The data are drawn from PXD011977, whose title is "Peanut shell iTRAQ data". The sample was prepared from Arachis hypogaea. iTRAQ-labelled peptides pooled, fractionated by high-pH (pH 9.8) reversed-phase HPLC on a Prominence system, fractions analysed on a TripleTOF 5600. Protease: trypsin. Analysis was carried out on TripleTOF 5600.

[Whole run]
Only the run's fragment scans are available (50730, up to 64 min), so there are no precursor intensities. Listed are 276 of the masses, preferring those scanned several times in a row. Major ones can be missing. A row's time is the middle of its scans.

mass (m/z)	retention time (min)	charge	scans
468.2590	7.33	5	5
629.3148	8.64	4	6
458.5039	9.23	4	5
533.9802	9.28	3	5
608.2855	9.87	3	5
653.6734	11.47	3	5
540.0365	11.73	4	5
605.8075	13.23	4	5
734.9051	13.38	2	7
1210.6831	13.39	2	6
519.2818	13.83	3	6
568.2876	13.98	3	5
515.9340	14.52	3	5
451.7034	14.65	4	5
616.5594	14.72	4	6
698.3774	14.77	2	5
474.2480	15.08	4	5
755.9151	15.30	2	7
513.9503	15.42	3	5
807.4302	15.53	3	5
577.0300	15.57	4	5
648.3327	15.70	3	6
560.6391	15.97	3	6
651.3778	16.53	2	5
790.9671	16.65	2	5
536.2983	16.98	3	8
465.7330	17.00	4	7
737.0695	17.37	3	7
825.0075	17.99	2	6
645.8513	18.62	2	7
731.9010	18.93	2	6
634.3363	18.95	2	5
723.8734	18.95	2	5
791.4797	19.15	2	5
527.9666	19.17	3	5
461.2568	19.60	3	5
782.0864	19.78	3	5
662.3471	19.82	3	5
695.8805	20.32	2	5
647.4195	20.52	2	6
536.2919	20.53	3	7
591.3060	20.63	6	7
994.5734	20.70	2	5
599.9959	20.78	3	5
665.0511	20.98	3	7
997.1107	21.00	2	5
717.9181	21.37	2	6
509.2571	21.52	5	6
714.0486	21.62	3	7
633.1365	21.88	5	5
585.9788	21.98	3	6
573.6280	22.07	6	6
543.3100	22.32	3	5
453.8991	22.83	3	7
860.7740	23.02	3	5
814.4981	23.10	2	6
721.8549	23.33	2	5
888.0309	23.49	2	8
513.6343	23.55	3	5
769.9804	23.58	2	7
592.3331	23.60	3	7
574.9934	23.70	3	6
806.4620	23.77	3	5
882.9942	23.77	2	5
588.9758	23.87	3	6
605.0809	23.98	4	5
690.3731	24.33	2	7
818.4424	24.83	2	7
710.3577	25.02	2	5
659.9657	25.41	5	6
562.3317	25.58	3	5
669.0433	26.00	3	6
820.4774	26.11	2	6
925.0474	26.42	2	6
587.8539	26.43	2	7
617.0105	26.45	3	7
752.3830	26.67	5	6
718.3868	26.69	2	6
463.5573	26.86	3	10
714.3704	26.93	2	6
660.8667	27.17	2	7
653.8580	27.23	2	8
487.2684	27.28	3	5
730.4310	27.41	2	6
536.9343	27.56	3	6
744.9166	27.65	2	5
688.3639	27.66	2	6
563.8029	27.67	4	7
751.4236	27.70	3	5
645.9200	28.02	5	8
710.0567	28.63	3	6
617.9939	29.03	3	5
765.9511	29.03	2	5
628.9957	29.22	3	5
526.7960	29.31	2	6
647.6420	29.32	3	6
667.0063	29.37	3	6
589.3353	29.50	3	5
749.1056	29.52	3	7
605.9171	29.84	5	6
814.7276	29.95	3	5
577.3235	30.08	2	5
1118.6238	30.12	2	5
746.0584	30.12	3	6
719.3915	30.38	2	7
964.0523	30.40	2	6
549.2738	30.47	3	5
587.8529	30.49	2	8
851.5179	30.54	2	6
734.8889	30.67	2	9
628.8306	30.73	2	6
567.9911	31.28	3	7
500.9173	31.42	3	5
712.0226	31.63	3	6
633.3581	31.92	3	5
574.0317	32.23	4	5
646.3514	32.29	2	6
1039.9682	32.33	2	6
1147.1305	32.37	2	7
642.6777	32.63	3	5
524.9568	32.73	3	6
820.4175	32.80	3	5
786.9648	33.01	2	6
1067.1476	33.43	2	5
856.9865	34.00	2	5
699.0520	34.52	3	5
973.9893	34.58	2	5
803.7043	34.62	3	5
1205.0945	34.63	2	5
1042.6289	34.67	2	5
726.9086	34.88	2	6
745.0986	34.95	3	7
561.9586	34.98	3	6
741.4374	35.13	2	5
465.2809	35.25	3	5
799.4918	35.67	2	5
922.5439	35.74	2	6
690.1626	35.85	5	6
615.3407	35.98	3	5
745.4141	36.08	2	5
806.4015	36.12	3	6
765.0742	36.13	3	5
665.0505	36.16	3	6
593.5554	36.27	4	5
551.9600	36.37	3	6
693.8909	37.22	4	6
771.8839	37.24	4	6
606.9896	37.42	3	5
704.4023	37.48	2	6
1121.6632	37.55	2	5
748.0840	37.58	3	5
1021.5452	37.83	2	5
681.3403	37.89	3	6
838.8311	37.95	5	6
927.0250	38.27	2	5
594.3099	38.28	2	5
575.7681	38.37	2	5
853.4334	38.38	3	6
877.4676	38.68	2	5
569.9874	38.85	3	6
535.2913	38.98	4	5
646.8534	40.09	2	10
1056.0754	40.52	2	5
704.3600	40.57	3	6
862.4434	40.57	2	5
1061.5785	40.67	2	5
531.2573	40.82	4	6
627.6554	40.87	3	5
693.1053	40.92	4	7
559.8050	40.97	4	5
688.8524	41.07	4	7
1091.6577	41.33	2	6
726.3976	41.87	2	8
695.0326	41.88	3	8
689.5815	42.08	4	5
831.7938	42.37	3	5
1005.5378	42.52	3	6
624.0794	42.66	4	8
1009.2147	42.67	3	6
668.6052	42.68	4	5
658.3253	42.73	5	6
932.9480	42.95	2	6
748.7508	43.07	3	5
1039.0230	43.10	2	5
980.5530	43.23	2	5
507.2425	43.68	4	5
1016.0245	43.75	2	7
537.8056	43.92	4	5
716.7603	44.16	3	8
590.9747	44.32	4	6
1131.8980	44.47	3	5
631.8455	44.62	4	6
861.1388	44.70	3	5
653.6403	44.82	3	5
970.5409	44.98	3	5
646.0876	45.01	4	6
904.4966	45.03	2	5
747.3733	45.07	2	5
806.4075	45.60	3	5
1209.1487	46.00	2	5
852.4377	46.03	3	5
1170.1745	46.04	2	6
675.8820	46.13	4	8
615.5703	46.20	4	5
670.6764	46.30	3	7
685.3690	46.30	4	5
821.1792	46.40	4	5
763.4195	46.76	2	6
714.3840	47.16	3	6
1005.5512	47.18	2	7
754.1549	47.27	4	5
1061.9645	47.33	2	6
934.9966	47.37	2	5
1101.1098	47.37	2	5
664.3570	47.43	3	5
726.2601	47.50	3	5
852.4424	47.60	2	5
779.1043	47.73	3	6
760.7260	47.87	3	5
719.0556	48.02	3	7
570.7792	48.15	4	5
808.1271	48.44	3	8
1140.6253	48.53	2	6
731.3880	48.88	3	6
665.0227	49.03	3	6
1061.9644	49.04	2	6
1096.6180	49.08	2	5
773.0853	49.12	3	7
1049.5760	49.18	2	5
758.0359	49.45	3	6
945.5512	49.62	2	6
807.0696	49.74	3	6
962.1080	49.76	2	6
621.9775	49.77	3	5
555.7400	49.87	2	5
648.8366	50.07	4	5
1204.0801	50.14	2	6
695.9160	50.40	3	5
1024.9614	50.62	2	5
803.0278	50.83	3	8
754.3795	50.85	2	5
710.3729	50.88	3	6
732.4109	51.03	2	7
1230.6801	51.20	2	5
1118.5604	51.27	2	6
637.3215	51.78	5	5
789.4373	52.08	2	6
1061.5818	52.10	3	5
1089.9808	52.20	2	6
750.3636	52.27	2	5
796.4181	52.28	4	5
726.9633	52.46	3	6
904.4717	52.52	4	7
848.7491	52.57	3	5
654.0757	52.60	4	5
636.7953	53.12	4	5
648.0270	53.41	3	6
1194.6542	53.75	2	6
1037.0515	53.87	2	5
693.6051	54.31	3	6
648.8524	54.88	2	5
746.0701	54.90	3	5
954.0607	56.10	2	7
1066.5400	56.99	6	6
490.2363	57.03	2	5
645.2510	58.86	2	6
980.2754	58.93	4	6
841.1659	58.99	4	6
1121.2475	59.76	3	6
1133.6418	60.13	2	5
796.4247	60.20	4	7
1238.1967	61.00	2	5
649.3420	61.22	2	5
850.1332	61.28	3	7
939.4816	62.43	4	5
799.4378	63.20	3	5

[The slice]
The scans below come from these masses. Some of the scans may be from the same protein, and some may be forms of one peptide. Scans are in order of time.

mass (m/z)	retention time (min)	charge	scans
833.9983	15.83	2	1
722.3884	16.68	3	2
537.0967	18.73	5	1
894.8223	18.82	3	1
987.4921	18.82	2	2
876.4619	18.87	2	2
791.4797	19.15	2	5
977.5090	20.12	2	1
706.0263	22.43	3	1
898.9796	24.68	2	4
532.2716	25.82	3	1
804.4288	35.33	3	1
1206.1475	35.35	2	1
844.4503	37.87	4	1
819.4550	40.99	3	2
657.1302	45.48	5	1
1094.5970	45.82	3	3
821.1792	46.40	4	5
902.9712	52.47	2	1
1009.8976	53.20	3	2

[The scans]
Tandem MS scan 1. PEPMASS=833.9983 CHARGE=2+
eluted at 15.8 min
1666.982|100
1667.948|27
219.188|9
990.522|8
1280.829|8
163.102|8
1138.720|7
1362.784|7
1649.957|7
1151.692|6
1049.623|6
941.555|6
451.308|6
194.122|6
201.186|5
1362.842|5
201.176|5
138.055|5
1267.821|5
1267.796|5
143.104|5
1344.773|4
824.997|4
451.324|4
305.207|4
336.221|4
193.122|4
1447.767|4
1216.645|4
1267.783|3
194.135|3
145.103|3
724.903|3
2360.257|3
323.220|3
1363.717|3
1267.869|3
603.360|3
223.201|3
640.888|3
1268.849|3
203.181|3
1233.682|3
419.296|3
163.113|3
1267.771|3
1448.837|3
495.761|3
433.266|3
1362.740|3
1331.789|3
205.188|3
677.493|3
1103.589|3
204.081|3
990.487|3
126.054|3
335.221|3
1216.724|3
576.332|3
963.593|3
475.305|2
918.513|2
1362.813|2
Fragment annotation: 451.32 = y1 +K(+304.21) | 677.49 = y3 +LL | 576.33 = b2 +(+304.21)-RD | 990.52 = b6 | 495.76 = b6^2+ | 1103.59 = b7 +L | 825.00 = precursor-H2O^2+
ID: (+304.21)-RDEGIDLLK(+304.21) (prob. 0.90)

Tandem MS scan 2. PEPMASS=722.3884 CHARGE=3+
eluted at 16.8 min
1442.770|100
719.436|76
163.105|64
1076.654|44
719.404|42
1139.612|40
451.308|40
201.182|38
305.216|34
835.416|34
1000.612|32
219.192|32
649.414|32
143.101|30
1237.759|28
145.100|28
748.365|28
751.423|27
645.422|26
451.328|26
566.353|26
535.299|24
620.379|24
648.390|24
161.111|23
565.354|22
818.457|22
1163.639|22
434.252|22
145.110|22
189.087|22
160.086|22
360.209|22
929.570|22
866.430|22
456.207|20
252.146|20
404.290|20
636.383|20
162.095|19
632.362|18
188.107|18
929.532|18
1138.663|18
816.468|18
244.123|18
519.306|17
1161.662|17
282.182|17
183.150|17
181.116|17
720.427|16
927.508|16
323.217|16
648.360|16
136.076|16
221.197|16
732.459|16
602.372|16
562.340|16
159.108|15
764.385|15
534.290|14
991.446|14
Fragment annotation: 565.35 = y2 +NK(+304.21) | 434.25 = b1 +(+304.21)-E | 535.30 = b2 +T | 648.39 = b3 +L | 719.44 = b4 +A | 816.47 = b5 +P | 929.57 = b6 +L | 1000.61 = b7 +A
ID: (+304.21)-ETLAPLAATQDNANK(+304.21) (prob. 0.90)

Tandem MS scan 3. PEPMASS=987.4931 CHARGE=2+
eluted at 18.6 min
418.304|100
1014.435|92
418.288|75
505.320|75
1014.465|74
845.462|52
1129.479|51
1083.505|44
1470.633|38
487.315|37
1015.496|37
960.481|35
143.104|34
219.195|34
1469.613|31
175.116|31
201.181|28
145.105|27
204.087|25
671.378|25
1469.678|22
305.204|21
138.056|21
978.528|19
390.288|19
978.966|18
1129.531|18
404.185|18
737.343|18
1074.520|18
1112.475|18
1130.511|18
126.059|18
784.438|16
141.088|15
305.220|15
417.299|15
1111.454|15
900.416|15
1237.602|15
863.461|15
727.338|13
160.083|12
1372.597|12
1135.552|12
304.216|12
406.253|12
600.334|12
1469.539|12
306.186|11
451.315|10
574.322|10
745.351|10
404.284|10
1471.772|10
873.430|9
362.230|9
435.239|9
Fragment annotation: 175.12 = y1 +R | 404.19 = y3 +ND | 737.34 = y6 +YGL | 900.42 = y7 +Y | 1014.47 = y8 +N | 1129.48 = y9 +N(+0.98) | 1372.60 = y11 +QD | 1469.61 = y12 +P | 418.30 = b1 +(+304.21)-I | 505.32 = b2 +S | 845.46 = b5 +PQD | 960.48 = b6 +N(+0.98) | 1074.52 = b7 +N | 1237.60 = b8 +Y | 1111.45 = y9-H2O | 1112.48 = y9-NH3 | 487.32 = b2-H2O | 978.97 = precursor-NH3^2+
ID: (+304.21)-ISPQDN(+0.98)NYYGLNDR (prob. 0.90)

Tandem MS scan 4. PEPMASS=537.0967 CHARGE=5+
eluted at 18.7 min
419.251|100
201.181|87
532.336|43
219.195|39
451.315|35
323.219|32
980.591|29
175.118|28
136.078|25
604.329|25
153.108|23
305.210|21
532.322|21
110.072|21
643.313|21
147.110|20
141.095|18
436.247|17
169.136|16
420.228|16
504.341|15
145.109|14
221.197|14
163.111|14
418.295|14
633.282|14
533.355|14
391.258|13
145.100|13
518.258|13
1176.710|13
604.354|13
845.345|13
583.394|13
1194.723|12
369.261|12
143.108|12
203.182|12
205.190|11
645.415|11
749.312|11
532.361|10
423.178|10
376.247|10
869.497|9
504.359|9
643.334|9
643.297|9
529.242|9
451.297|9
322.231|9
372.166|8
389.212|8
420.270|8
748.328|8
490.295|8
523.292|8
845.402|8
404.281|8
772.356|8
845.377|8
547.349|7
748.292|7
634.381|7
Fragment annotation: 175.12 = y1 +R | 389.21 = y3 +VD | 518.26 = y4 +E | 633.28 = y5 +D | 369.26 = b1^2+ +(+304.21)-K(+304.21) | 980.59 = b3 +QD | 547.35 = b4^2+ +I | 1194.72 = b5 +T | 1176.71 = b5-H2O | 645.42 = b6-H2O^2+ | 305.21 = tag ion
ID: (+304.21)-K(+304.21)QDITITGASTLPNDEVDR (prob. 0.90)

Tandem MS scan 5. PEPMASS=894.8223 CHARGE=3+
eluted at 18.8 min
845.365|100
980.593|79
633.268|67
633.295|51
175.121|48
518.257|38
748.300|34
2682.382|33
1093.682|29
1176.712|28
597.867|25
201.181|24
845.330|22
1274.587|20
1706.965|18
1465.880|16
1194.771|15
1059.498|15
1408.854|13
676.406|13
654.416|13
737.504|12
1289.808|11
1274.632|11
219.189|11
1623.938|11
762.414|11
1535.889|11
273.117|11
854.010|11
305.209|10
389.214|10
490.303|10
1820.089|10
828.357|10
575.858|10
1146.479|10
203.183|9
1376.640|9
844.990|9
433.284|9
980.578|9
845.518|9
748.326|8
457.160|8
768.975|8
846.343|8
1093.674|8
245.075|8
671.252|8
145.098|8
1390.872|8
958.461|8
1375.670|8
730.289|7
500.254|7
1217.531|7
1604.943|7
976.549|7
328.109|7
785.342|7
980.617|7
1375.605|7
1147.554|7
Relative to scan 4, the neutral mass is about 1.00 Da heavier. The peaks in common include that scan's b3, y1, y3, y4 and y5.
Fragment annotation: 175.12 = y1 +R | 389.21 = y3 +VD | 518.26 = y4 +E | 633.30 = y5 +D | 748.30 = y6 +N(+0.98) | 845.37 = y7 +P | 958.46 = y8 +L | 1059.50 = y9 +T | 1274.59 = y12 +GAS | 737.50 = b1 +(+304.21)-K(+304.21) | 433.28 = b2^2+ +Q | 980.59 = b3 +D | 1093.68 = b4 +I | 597.87 = b5^2+ +T | 654.42 = b6^2+ +I | 1408.85 = b7 +T | 1465.88 = b8 +G | 768.98 = b9^2+ +A | 1623.94 = b10 +S | 273.12 = y2-NH3 | 500.25 = y4-H2O | 730.29 = y6-H2O | 1176.71 = b5-H2O | 1289.81 = b6-H2O | 1390.87 = b7-H2O | 1706.97 = b11-H2O | 854.01 = b11-H2O^2+ | 1820.09 = b12-H2O | 245.08 = int(DE) | 457.16 = int(PN(+0.98)DE) | 671.25 = int(PN(+0.98)DEVD)
ID: (+304.21)-K(+304.21)QDITITGASTLPN(+0.98)DEVDR (prob. 0.99)

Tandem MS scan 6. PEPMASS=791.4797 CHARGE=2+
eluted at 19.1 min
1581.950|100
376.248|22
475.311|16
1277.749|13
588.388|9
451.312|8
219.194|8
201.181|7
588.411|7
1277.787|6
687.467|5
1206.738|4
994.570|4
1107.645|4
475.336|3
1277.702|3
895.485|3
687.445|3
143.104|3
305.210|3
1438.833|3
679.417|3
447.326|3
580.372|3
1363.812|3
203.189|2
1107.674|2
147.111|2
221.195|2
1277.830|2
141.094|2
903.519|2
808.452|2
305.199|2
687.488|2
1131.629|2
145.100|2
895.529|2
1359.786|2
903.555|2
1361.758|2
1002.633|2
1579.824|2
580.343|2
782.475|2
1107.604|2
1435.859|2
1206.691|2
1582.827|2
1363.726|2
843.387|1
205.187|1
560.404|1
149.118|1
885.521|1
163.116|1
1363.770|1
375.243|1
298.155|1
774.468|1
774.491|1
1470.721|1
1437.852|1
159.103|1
Fragment annotation: 451.31 = y1 +K(+304.21) | 580.37 = y2 +E | 679.42 = y3 +V | 994.57 = y6 +VSE | 1107.65 = y7 +I | 1206.74 = y8 +V | 376.25 = b1 +(+304.21)-A | 475.31 = b2 +V | 588.41 = b3 +I | 687.47 = b4 +V | 774.49 = b5 +S | 903.56 = b6 +E | 1002.63 = b7 +V | 885.52 = b6-H2O | 447.33 = a2 | 560.40 = a3 | 782.48 = precursor-H2O^2+ | 1581.95 = precursor | 305.21 = tag ion
ID: (+304.21)-AVIVSEVEK(+304.21) (prob. 0.99)

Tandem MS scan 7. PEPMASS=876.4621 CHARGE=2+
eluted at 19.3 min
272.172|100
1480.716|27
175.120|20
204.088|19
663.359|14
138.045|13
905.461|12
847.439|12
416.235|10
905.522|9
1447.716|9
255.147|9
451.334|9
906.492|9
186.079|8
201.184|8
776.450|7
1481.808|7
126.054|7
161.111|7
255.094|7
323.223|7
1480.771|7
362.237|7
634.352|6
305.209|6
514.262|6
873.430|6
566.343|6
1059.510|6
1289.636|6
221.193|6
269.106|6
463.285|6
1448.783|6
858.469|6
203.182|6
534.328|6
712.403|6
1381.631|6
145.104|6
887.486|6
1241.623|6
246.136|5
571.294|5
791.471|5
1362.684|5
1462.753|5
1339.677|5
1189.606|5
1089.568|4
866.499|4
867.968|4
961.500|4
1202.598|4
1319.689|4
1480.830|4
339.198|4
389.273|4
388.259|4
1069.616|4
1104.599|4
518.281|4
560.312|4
Fragment annotation: 175.12 = y1 +R | 272.17 = y2 +P | 847.44 = y7 | 1289.64 = y11 | 362.24 = b1 +(+304.21)-G | 463.29 = b2 +T | 534.33 = b3 +A | 663.36 = b4 +E | 776.45 = b5 +L | 1089.57 = b8 +EPS | 1480.77 = b11 +IYD | 255.15 = y2-NH3 | 887.49 = b6-H2O | 1462.75 = b11-H2O | 867.97 = precursor-NH3^2+
ID: (+304.21)-GTAELEPSIYDPR (prob. 0.99)

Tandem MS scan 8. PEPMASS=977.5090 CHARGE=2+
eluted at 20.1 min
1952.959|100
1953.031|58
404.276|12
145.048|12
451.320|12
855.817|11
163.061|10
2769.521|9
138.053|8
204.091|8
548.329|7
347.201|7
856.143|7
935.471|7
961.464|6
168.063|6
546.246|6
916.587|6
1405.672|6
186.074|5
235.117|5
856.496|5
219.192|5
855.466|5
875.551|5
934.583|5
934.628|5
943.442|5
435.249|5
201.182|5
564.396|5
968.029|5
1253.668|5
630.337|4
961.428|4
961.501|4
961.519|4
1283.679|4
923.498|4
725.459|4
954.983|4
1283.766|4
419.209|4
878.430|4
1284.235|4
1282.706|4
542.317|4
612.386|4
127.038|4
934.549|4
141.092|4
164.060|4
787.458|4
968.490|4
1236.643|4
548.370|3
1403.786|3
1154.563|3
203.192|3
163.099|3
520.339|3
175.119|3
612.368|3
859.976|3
Fragment annotation: none
ID: unassigned

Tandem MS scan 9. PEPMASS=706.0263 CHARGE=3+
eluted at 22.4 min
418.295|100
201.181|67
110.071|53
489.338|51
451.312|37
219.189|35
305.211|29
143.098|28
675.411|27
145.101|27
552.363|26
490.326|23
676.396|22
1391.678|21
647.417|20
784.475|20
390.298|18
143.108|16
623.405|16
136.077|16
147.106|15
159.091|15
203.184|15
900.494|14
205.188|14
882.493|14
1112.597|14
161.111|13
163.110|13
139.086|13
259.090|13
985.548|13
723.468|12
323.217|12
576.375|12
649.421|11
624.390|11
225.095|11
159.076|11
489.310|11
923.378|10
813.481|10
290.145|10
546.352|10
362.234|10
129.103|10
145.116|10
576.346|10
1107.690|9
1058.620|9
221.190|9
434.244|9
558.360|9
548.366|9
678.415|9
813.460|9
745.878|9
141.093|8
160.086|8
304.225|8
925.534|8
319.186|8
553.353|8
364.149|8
Fragment annotation: none
ID: unidentified

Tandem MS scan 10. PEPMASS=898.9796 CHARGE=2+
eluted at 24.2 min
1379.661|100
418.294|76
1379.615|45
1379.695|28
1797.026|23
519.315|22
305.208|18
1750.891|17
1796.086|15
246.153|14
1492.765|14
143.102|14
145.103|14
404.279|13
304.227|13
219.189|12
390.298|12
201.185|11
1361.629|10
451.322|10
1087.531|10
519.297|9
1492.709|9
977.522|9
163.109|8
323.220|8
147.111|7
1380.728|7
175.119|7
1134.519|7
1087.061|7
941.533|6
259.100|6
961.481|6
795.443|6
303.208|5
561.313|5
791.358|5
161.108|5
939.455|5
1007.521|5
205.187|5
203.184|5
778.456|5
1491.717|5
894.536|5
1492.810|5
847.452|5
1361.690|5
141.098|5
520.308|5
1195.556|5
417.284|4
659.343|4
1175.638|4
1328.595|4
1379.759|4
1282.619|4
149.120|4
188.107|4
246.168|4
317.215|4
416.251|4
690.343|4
Fragment annotation: 175.12 = y1 +R | 246.15 = y2 +A | 791.36 = y7 | 961.48 = y9 +GL | 1195.56 = y11 +FS | 1282.62 = y12 +S | 1379.66 = y13 +P | 690.34 = y13^2+ | 418.29 = b1 +(+304.21)-I | 1361.63 = y13-H2O | 390.30 = a1
ID: (+304.21)-IPSFSGLNQSTDAR (prob. 0.99)

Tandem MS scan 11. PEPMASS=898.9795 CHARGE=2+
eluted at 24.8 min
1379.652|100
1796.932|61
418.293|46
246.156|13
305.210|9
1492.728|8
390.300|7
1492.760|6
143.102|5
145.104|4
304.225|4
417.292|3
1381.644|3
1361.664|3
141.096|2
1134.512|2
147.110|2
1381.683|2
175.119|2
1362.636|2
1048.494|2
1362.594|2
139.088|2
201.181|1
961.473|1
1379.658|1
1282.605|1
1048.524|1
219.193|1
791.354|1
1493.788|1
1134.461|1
Same precursor as scan 10. Shared peaks include that scan's b1, y1, y2, y7, y9, y12 and y13.
Fragment annotation: 175.12 = y1 +R | 246.16 = y2 +A | 791.35 = y7 | 961.47 = y9 +GL | 1048.49 = y10 +S | 1282.61 = y12 +SF | 1379.66 = y13 +P | 418.29 = b1 +(+304.21)-I | 1361.66 = y13-H2O | 1362.64 = y13-NH3 | 390.30 = a1 | 305.21 = tag ion
ID: (+304.21)-IPSFSGLNQSTDAR (prob. 0.99)

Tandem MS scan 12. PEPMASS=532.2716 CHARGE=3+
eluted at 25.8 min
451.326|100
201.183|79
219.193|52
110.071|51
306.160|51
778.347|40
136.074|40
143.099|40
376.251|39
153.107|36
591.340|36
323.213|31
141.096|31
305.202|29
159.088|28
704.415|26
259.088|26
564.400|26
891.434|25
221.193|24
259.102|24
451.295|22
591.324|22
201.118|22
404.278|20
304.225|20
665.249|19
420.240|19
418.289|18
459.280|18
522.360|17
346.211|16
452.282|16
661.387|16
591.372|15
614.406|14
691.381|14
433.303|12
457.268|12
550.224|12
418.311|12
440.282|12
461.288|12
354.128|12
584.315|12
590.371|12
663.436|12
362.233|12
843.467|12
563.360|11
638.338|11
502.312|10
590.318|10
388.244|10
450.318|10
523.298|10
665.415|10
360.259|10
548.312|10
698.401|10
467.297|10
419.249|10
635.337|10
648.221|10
Fragment annotation: 306.16 = y2 +MR | 550.22 = y4 +ED | 665.25 = y5 +D | 778.35 = y6 +L | 891.43 = y7 +L | 376.25 = b1 +(+304.21)-A | 591.34 = b3 +TN | 704.42 = b4 +I | 648.22 = y5-NH3 | 459.28 = b2-H2O
ID: (+304.21)-ATNILLDEDMR (prob. 0.99)

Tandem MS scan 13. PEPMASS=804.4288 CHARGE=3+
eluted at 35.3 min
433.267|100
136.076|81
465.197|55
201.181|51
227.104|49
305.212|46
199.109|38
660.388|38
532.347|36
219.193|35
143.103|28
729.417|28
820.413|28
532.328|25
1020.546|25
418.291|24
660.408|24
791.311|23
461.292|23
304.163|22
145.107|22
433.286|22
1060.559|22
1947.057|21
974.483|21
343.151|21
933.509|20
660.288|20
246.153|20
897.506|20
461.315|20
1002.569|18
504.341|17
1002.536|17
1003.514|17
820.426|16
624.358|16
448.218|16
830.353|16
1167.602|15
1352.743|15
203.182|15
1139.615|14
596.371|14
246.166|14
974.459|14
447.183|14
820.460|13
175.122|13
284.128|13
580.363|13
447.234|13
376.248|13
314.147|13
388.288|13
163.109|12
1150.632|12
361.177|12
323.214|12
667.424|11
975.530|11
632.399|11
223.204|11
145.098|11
Fragment annotation: 465.20 = y4 | 897.51 = y5 +K(+304.21) | 1060.56 = y6 +Y | 433.27 = b1 +(+304.21)-Q | 532.35 = b2 +V | 660.39 = b3 +Q | 820.43 = b4 +C(+57.02) | 933.51 = b5 +I | 1020.55 = b6 +S | 1167.60 = b7 +F | 447.18 = y4-H2O | 1002.54 = b6-H2O | 1003.51 = b6-NH3 | 504.34 = a2 | 632.40 = a3 | 1139.62 = a7 | 136.08 = imm. Y | 305.21 = tag ion
ID: (+304.21)-QVQC(+57.02)ISFIAYK(+304.21)PEGY (prob. 0.99)

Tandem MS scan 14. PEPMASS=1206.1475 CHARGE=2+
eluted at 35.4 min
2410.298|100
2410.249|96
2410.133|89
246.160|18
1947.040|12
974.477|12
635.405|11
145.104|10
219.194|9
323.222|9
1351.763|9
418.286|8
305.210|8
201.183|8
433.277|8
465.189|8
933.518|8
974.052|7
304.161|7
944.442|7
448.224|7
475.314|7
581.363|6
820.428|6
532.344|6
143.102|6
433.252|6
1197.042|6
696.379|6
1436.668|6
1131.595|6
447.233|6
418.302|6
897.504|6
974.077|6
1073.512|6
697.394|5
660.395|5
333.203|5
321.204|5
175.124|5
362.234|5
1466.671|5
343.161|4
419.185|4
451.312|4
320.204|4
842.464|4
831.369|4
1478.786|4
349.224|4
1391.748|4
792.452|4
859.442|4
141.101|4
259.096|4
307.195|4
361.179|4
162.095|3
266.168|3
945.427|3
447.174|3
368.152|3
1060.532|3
Same neutral mass as scan 13, at another charge and at about the same time. The peaks in common include that scan's b1, b2, b3, b4, b5, y4 and y5.
Fragment annotation: 368.15 = y3 +EGY | 465.19 = y4 +P | 897.50 = y5 +K(+304.21) | 1131.60 = y7 +AY | 1391.75 = y9 +FI | 696.38 = y9^2+ | 1478.79 = y10 +S | 433.28 = b1 +(+304.21)-Q | 532.34 = b2 +V | 660.40 = b3 +Q | 820.43 = b4 +C(+57.02) | 933.52 = b5 +I | 974.05 = b11^2+ | 305.21 = tag ion
ID: (+304.21)-QVQC(+57.02)ISFIAYK(+304.21)PEGY (prob. 0.90)

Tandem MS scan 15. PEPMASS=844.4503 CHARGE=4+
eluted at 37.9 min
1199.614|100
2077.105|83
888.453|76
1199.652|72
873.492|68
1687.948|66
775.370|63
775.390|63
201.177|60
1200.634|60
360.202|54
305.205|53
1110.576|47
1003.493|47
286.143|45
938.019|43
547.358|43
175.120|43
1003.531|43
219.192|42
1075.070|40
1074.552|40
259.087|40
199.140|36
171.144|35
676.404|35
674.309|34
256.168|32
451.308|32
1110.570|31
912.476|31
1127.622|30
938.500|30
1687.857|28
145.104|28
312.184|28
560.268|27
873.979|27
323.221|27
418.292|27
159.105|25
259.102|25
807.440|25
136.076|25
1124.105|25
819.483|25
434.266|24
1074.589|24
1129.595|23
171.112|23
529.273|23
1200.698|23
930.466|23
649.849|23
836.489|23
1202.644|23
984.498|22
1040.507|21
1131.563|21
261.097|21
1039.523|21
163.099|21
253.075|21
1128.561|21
Fragment annotation: 175.12 = y1 +R | 360.20 = y3 +GQ | 560.27 = y5 +AE | 674.31 = y6 +N | 775.37 = y7 +T | 888.45 = y8 +I | 1199.65 = y11 +PTI | 873.49 = y14^2+ +GGK(+304.21) | 938.02 = y15^2+ +E | 1003.53 = y16^2+ +M | 2077.11 = y17 +A | 1074.59 = y18^2+ +A | 1124.11 = y19^2+ +V | 256.17 = b3 +VVG | 984.50 = y9-NH3 | 1039.52 = b11-H2O | 1040.51 = b11-NH3 | 1110.58 = b12-H2O | 286.14 = int(GID)
ID: VVGIDLGTTNSAVAAMEGGK(+304.21)PTIITNAEGQR (prob. 0.90)

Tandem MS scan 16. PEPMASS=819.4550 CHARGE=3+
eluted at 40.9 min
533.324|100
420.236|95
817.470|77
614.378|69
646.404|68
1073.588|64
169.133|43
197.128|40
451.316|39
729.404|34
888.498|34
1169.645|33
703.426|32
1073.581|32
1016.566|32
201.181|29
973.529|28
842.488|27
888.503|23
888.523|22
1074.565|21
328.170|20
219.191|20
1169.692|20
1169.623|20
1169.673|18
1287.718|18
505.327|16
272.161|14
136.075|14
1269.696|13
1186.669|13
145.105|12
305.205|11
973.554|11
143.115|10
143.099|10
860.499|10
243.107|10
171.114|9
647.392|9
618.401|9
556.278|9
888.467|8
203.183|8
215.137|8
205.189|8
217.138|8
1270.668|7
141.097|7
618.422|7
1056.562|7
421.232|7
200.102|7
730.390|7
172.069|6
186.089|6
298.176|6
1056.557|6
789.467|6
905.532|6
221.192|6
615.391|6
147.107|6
Fragment annotation: 451.32 = y1 +K(+304.21) | 614.38 = y2 +Y | 729.40 = y3 +D | 842.49 = y4 +L | 973.53 = y5 +M | 1169.65 = y7 +PV | 420.24 = b1 +(+304.21)-D | 533.32 = b2 +L | 646.40 = b3 +I | 703.43 = b4 +G | 817.47 = b5 +N | 888.50 = b6 +A | 1016.57 = b7 +Q | 1073.59 = b8 +G | 1186.67 = b9 +L | 1287.72 = b10 +T | 1056.56 = b8-NH3 | 1269.70 = b10-H2O | 505.33 = a2 | 169.13 = int(PV-CO) | 172.07 = int(GN) | 197.13 = int(PV) | 200.10 = int(AQ) | 215.14 = int(LT) | 243.11 = int(GNA) | 272.16 = int(GLT) | 298.18 = int(TPV) | 328.17 = int(PVM) | 556.28 = int(PVMLD) | 136.08 = imm. Y
ID: (+304.21)-DLIGNAQGLTPVMLDYK(+304.21) (prob. 0.99)

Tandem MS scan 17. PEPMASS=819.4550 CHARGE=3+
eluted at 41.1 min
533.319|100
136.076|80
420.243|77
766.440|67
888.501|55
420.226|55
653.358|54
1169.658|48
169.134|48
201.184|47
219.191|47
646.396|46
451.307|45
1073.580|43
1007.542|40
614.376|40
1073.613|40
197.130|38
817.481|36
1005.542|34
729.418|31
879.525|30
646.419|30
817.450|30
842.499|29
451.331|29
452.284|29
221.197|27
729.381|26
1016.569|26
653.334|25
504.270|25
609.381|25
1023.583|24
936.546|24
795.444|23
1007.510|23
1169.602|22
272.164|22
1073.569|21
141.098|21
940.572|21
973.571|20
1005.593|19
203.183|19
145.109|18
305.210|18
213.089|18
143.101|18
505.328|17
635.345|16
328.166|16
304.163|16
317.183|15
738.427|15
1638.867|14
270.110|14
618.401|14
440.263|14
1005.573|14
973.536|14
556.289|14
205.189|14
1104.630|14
Same precursor as scan 16 and at about the same time. Recurring here: that scan's b6, b7, b8, y2, y3, y4, y5 and y7.
Fragment annotation: 614.38 = y2 +YK(+304.21) | 729.42 = y3 +D | 842.50 = y4 +L | 973.54 = y5 +M | 1169.66 = y7 +PV | 420.24 = b1 +(+304.21)-D | 533.32 = b2 +L | 646.42 = b3 +I | 817.48 = b5 +GN | 888.50 = b6 +A | 1016.57 = b7 +Q | 1073.58 = b8 +G | 505.33 = a2 | 618.40 = a3 | 136.08 = imm. Y
ID: (+304.21)-DLIGNAQGLTPVMLDYK(+304.21) (prob. 0.99)

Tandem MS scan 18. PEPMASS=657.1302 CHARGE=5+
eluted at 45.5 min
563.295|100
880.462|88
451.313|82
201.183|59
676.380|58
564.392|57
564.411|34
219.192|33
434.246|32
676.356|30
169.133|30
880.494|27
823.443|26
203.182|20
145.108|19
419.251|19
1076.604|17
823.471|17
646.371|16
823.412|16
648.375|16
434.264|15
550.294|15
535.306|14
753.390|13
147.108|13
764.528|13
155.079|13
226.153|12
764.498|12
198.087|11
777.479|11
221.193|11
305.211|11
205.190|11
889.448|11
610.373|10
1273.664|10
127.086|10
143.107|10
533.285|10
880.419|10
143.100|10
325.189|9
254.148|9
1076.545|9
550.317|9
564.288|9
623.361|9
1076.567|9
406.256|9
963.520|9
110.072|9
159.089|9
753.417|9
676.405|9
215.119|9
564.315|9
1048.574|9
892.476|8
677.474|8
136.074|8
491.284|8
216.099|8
Fragment annotation: 451.31 = y1 +K(+304.21) | 777.48 = y4 +PQT | 419.25 = b1 +(+304.21)-N | 550.29 = b2 +M | 892.48 = b6 | 963.52 = b7 +A | 305.21 = tag ion
ID: (+304.21)-NMITGAAQMDGAILVVSGADGPMPQTK(+304.21) (prob. 0.60)

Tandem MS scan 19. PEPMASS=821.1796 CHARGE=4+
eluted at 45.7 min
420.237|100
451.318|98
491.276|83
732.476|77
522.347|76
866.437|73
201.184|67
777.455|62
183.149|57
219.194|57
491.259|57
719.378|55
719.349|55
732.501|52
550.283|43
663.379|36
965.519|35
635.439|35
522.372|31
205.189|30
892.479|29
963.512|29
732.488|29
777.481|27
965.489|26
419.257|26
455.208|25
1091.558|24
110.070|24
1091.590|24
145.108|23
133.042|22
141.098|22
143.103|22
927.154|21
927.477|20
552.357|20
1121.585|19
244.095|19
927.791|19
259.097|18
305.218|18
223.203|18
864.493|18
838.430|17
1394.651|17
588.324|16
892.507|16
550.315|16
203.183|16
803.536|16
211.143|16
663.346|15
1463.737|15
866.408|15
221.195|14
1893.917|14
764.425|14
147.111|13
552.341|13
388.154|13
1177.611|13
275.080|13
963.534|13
Fragment annotation: 451.32 = y1 +K(+304.21) | 552.36 = y2 +T | 777.48 = y4 +PQ | 1177.61 = y8 | 419.26 = b1 +(+304.21)-N | 663.38 = b3 +MI | 764.43 = b4 +T | 892.48 = b6 +GA | 963.53 = b7 +A | 1091.59 = b8 +Q | 1394.65 = b11 +MDG | 864.49 = a6
ID: (+304.21)-NMITGAAQMDGAILVVSGADGPMPQTK(+304.21) (prob. 0.90)
Likely co-fragmented peptide: (+304.21)-DAPMFVVGVNEHEYK(+304.21)PELDIISNASC(+57.02)TTNC(+57.02)LAPLAK(+304.21)/6 at m/z 820.26, with 491.28 = b2 | 588.32 = b3 | 635.44 = y3 | 732.49 = y4 | 866.44 = b5

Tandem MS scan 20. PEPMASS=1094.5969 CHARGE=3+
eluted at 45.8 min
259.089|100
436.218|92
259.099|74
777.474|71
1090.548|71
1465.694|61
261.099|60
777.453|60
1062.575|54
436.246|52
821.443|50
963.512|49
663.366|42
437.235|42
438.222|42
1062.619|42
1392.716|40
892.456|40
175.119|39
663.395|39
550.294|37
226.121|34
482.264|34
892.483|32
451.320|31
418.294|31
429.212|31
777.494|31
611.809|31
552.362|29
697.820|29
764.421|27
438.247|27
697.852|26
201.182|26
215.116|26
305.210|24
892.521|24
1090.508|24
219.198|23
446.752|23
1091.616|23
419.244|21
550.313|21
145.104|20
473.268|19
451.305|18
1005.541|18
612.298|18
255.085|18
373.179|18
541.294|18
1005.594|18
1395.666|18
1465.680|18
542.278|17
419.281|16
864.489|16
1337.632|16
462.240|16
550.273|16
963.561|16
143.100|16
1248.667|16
The same neutral mass as scan 19, in a different charge state and at about the same time. Shared peaks include scan 19's b3, b4, b6, b7, y1, y2 and y4.
Fragment annotation: 451.32 = y1 +K(+304.21) | 552.36 = y2 +T | 777.47 = y4 +PQ | 1062.58 = y7 +GPM | 1248.67 = y9 +AD | 1392.72 = y11 +SG | 550.29 = b2 +(+304.21)-NM | 663.37 = b3 +I | 764.42 = b4 +T | 821.44 = b5 +G | 892.48 = b6 +A | 963.51 = b7 +A | 1337.63 = b10 +QMD | 1465.69 = b12 +GA | 663.40 = y3-NH3 | 864.49 = a6 | 305.21 = tag ion
ID: (+304.21)-NMITGAAQMDGAILVVSGADGPMPQTK(+304.21) (prob. 0.99)

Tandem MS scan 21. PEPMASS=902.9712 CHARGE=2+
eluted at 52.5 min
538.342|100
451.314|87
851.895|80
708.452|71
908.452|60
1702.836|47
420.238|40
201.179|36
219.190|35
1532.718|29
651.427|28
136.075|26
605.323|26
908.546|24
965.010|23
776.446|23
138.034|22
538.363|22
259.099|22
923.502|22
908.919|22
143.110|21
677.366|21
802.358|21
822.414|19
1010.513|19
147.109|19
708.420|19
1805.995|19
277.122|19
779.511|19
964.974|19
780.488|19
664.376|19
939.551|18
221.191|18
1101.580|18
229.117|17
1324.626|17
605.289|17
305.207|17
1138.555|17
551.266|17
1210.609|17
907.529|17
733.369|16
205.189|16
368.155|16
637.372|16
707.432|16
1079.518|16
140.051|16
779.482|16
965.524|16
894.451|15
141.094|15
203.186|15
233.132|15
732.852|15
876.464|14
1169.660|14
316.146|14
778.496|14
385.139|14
Fragment annotation: none
ID: no peptide assigned

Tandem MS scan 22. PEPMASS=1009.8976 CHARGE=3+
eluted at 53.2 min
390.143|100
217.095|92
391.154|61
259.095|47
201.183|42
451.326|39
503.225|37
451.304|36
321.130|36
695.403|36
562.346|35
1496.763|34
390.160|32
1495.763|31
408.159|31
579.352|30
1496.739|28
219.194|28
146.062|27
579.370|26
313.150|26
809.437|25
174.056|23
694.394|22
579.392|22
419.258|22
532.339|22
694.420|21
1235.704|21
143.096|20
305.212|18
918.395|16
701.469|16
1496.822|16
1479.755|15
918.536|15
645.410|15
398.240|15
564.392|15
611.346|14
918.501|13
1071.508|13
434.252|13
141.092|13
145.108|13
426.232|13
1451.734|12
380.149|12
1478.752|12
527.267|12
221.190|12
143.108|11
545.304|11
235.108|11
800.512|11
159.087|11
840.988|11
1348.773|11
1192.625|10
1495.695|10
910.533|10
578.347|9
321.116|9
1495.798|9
Fragment annotation: 451.33 = y1 +K(+304.21) | 564.39 = y2 +L | 701.47 = y3 +H | 419.26 = b1 +(+304.21)-N | 532.34 = b2 +L | 918.54 = b6 | 918.50 = y14-NH3^2+
ID: (+304.21)-NLLSADAEGSLSLFDADGFVHLK(+304.21) (prob. 0.90)

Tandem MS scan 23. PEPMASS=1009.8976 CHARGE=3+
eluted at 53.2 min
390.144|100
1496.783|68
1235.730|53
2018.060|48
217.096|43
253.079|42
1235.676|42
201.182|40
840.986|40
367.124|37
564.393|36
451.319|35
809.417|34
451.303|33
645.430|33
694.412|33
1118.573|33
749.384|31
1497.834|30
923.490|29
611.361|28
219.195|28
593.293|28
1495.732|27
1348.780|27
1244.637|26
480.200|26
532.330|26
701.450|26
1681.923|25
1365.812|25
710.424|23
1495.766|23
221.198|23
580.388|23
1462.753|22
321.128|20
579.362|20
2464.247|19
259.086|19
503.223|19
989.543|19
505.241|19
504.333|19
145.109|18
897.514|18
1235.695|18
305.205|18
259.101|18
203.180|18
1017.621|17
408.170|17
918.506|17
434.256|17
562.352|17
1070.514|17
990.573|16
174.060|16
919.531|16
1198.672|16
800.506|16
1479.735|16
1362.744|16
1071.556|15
The same precursor as scan 22 and at about the same time. Recurring here: that scan's b2, y1 and y2.
Fragment annotation: 451.32 = y1 +K(+304.21) | 564.39 = y2 +L | 701.45 = y3 +H | 800.51 = y4 +V | 532.33 = b2 +(+304.21)-NL | 918.51 = b6 | 989.54 = b7 +A | 1118.57 = b8 +E | 1462.75 = b12 | 1244.64 = b10-H2O | 504.33 = a2
ID: (+304.21)-NLLSADAEGSLSLFDADGFVHLK(+304.21) (prob. 0.90)

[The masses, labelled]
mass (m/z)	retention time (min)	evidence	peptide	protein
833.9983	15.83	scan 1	(+304.21)-RDEGIDLLK(+304.21)	Uncharacterized protein (A0A444ZC42)
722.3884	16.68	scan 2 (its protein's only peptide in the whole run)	(+304.21)-ETLAPLAATQDNANK(+304.21)	glucan endo-1,3-beta-D-glucosidase (A0A444YHM1) (rests on one peptide)
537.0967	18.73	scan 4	(+304.21)-K(+304.21)QDITITGASTLPNDEVDR	Uncharacterized protein (A0A444ZC42)
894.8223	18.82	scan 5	(+304.21)-K(+304.21)QDITITGASTLPN(+0.98)DEVDR	Uncharacterized protein (A0A444ZC42)
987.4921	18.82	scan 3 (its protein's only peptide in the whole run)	(+304.21)-ISPQDN(+0.98)NYYGLNDR	K Homology domain-containing protein (A0A444XRP0) (rests on one peptide)
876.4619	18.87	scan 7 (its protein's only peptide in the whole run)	(+304.21)-GTAELEPSIYDPR	nitrate reductase (NADH) (A0A445BT68) (rests on one peptide)
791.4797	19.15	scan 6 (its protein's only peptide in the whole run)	(+304.21)-AVIVSEVEK(+304.21)	Enoyl reductase (ER) domain-containing protein (A0A444WY58) (rests on one peptide)
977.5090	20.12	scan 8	unlabelled	-
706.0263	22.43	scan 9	unlabelled	-
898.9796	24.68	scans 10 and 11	(+304.21)-IPSFSGLNQSTDAR	Phosphoserine aminotransferase (A0A444WUY4)
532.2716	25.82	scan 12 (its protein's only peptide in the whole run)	(+304.21)-ATNILLDEDMR	non-specific serine/threonine protein kinase (A0A445BA35) (rests on one peptide)
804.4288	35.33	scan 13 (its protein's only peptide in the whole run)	(+304.21)-QVQC(+57.02)ISFIAYK(+304.21)PEGY	RBCS (rests on one peptide)
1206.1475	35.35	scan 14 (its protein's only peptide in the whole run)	(+304.21)-QVQC(+57.02)ISFIAYK(+304.21)PEGY	RBCS (rests on one peptide)
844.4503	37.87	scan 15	VVGIDLGTTNSAVAAMEGGK(+304.21)PTIITNAEGQR	Uncharacterized protein (A0A444ZC42)
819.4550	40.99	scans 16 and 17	(+304.21)-DLIGNAQGLTPVMLDYK(+304.21)	Phosphoserine aminotransferase (A0A444WUY4)
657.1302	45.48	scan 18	(+304.21)-NMITGAAQMDGAILVVSGADGPMPQTK(+304.21) (uncertain)	Elongation factor Tu (A0A445AB33), if the peptide is right
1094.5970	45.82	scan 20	(+304.21)-NMITGAAQMDGAILVVSGADGPMPQTK(+304.21)	Elongation factor Tu (A0A445AB33)
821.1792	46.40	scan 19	(+304.21)-NMITGAAQMDGAILVVSGADGPMPQTK(+304.21)	Elongation factor Tu (A0A445AB33)
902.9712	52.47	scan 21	unlabelled	-
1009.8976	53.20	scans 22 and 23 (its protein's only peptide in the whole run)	(+304.21)-NLLSADAEGSLSLFDADGFVHLK(+304.21)	Uncharacterized protein (A0A445CI61) (rests on one peptide)

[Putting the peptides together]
- Scans 1, 4, 5 and 15: 3 peptides of Uncharacterized protein (Ahy_B04g069270, A0A444ZC42). These scans cover residues 71-101, 308-316 and 558-576 of its 842 residues.
- Scans 10, 11, 16 and 17: 2 peptides of Phosphoserine aminotransferase (Ahy_Scaffold1g107191, A0A444WUY4). These scans cover residues 192-205 and 273-289 of its 423 residues.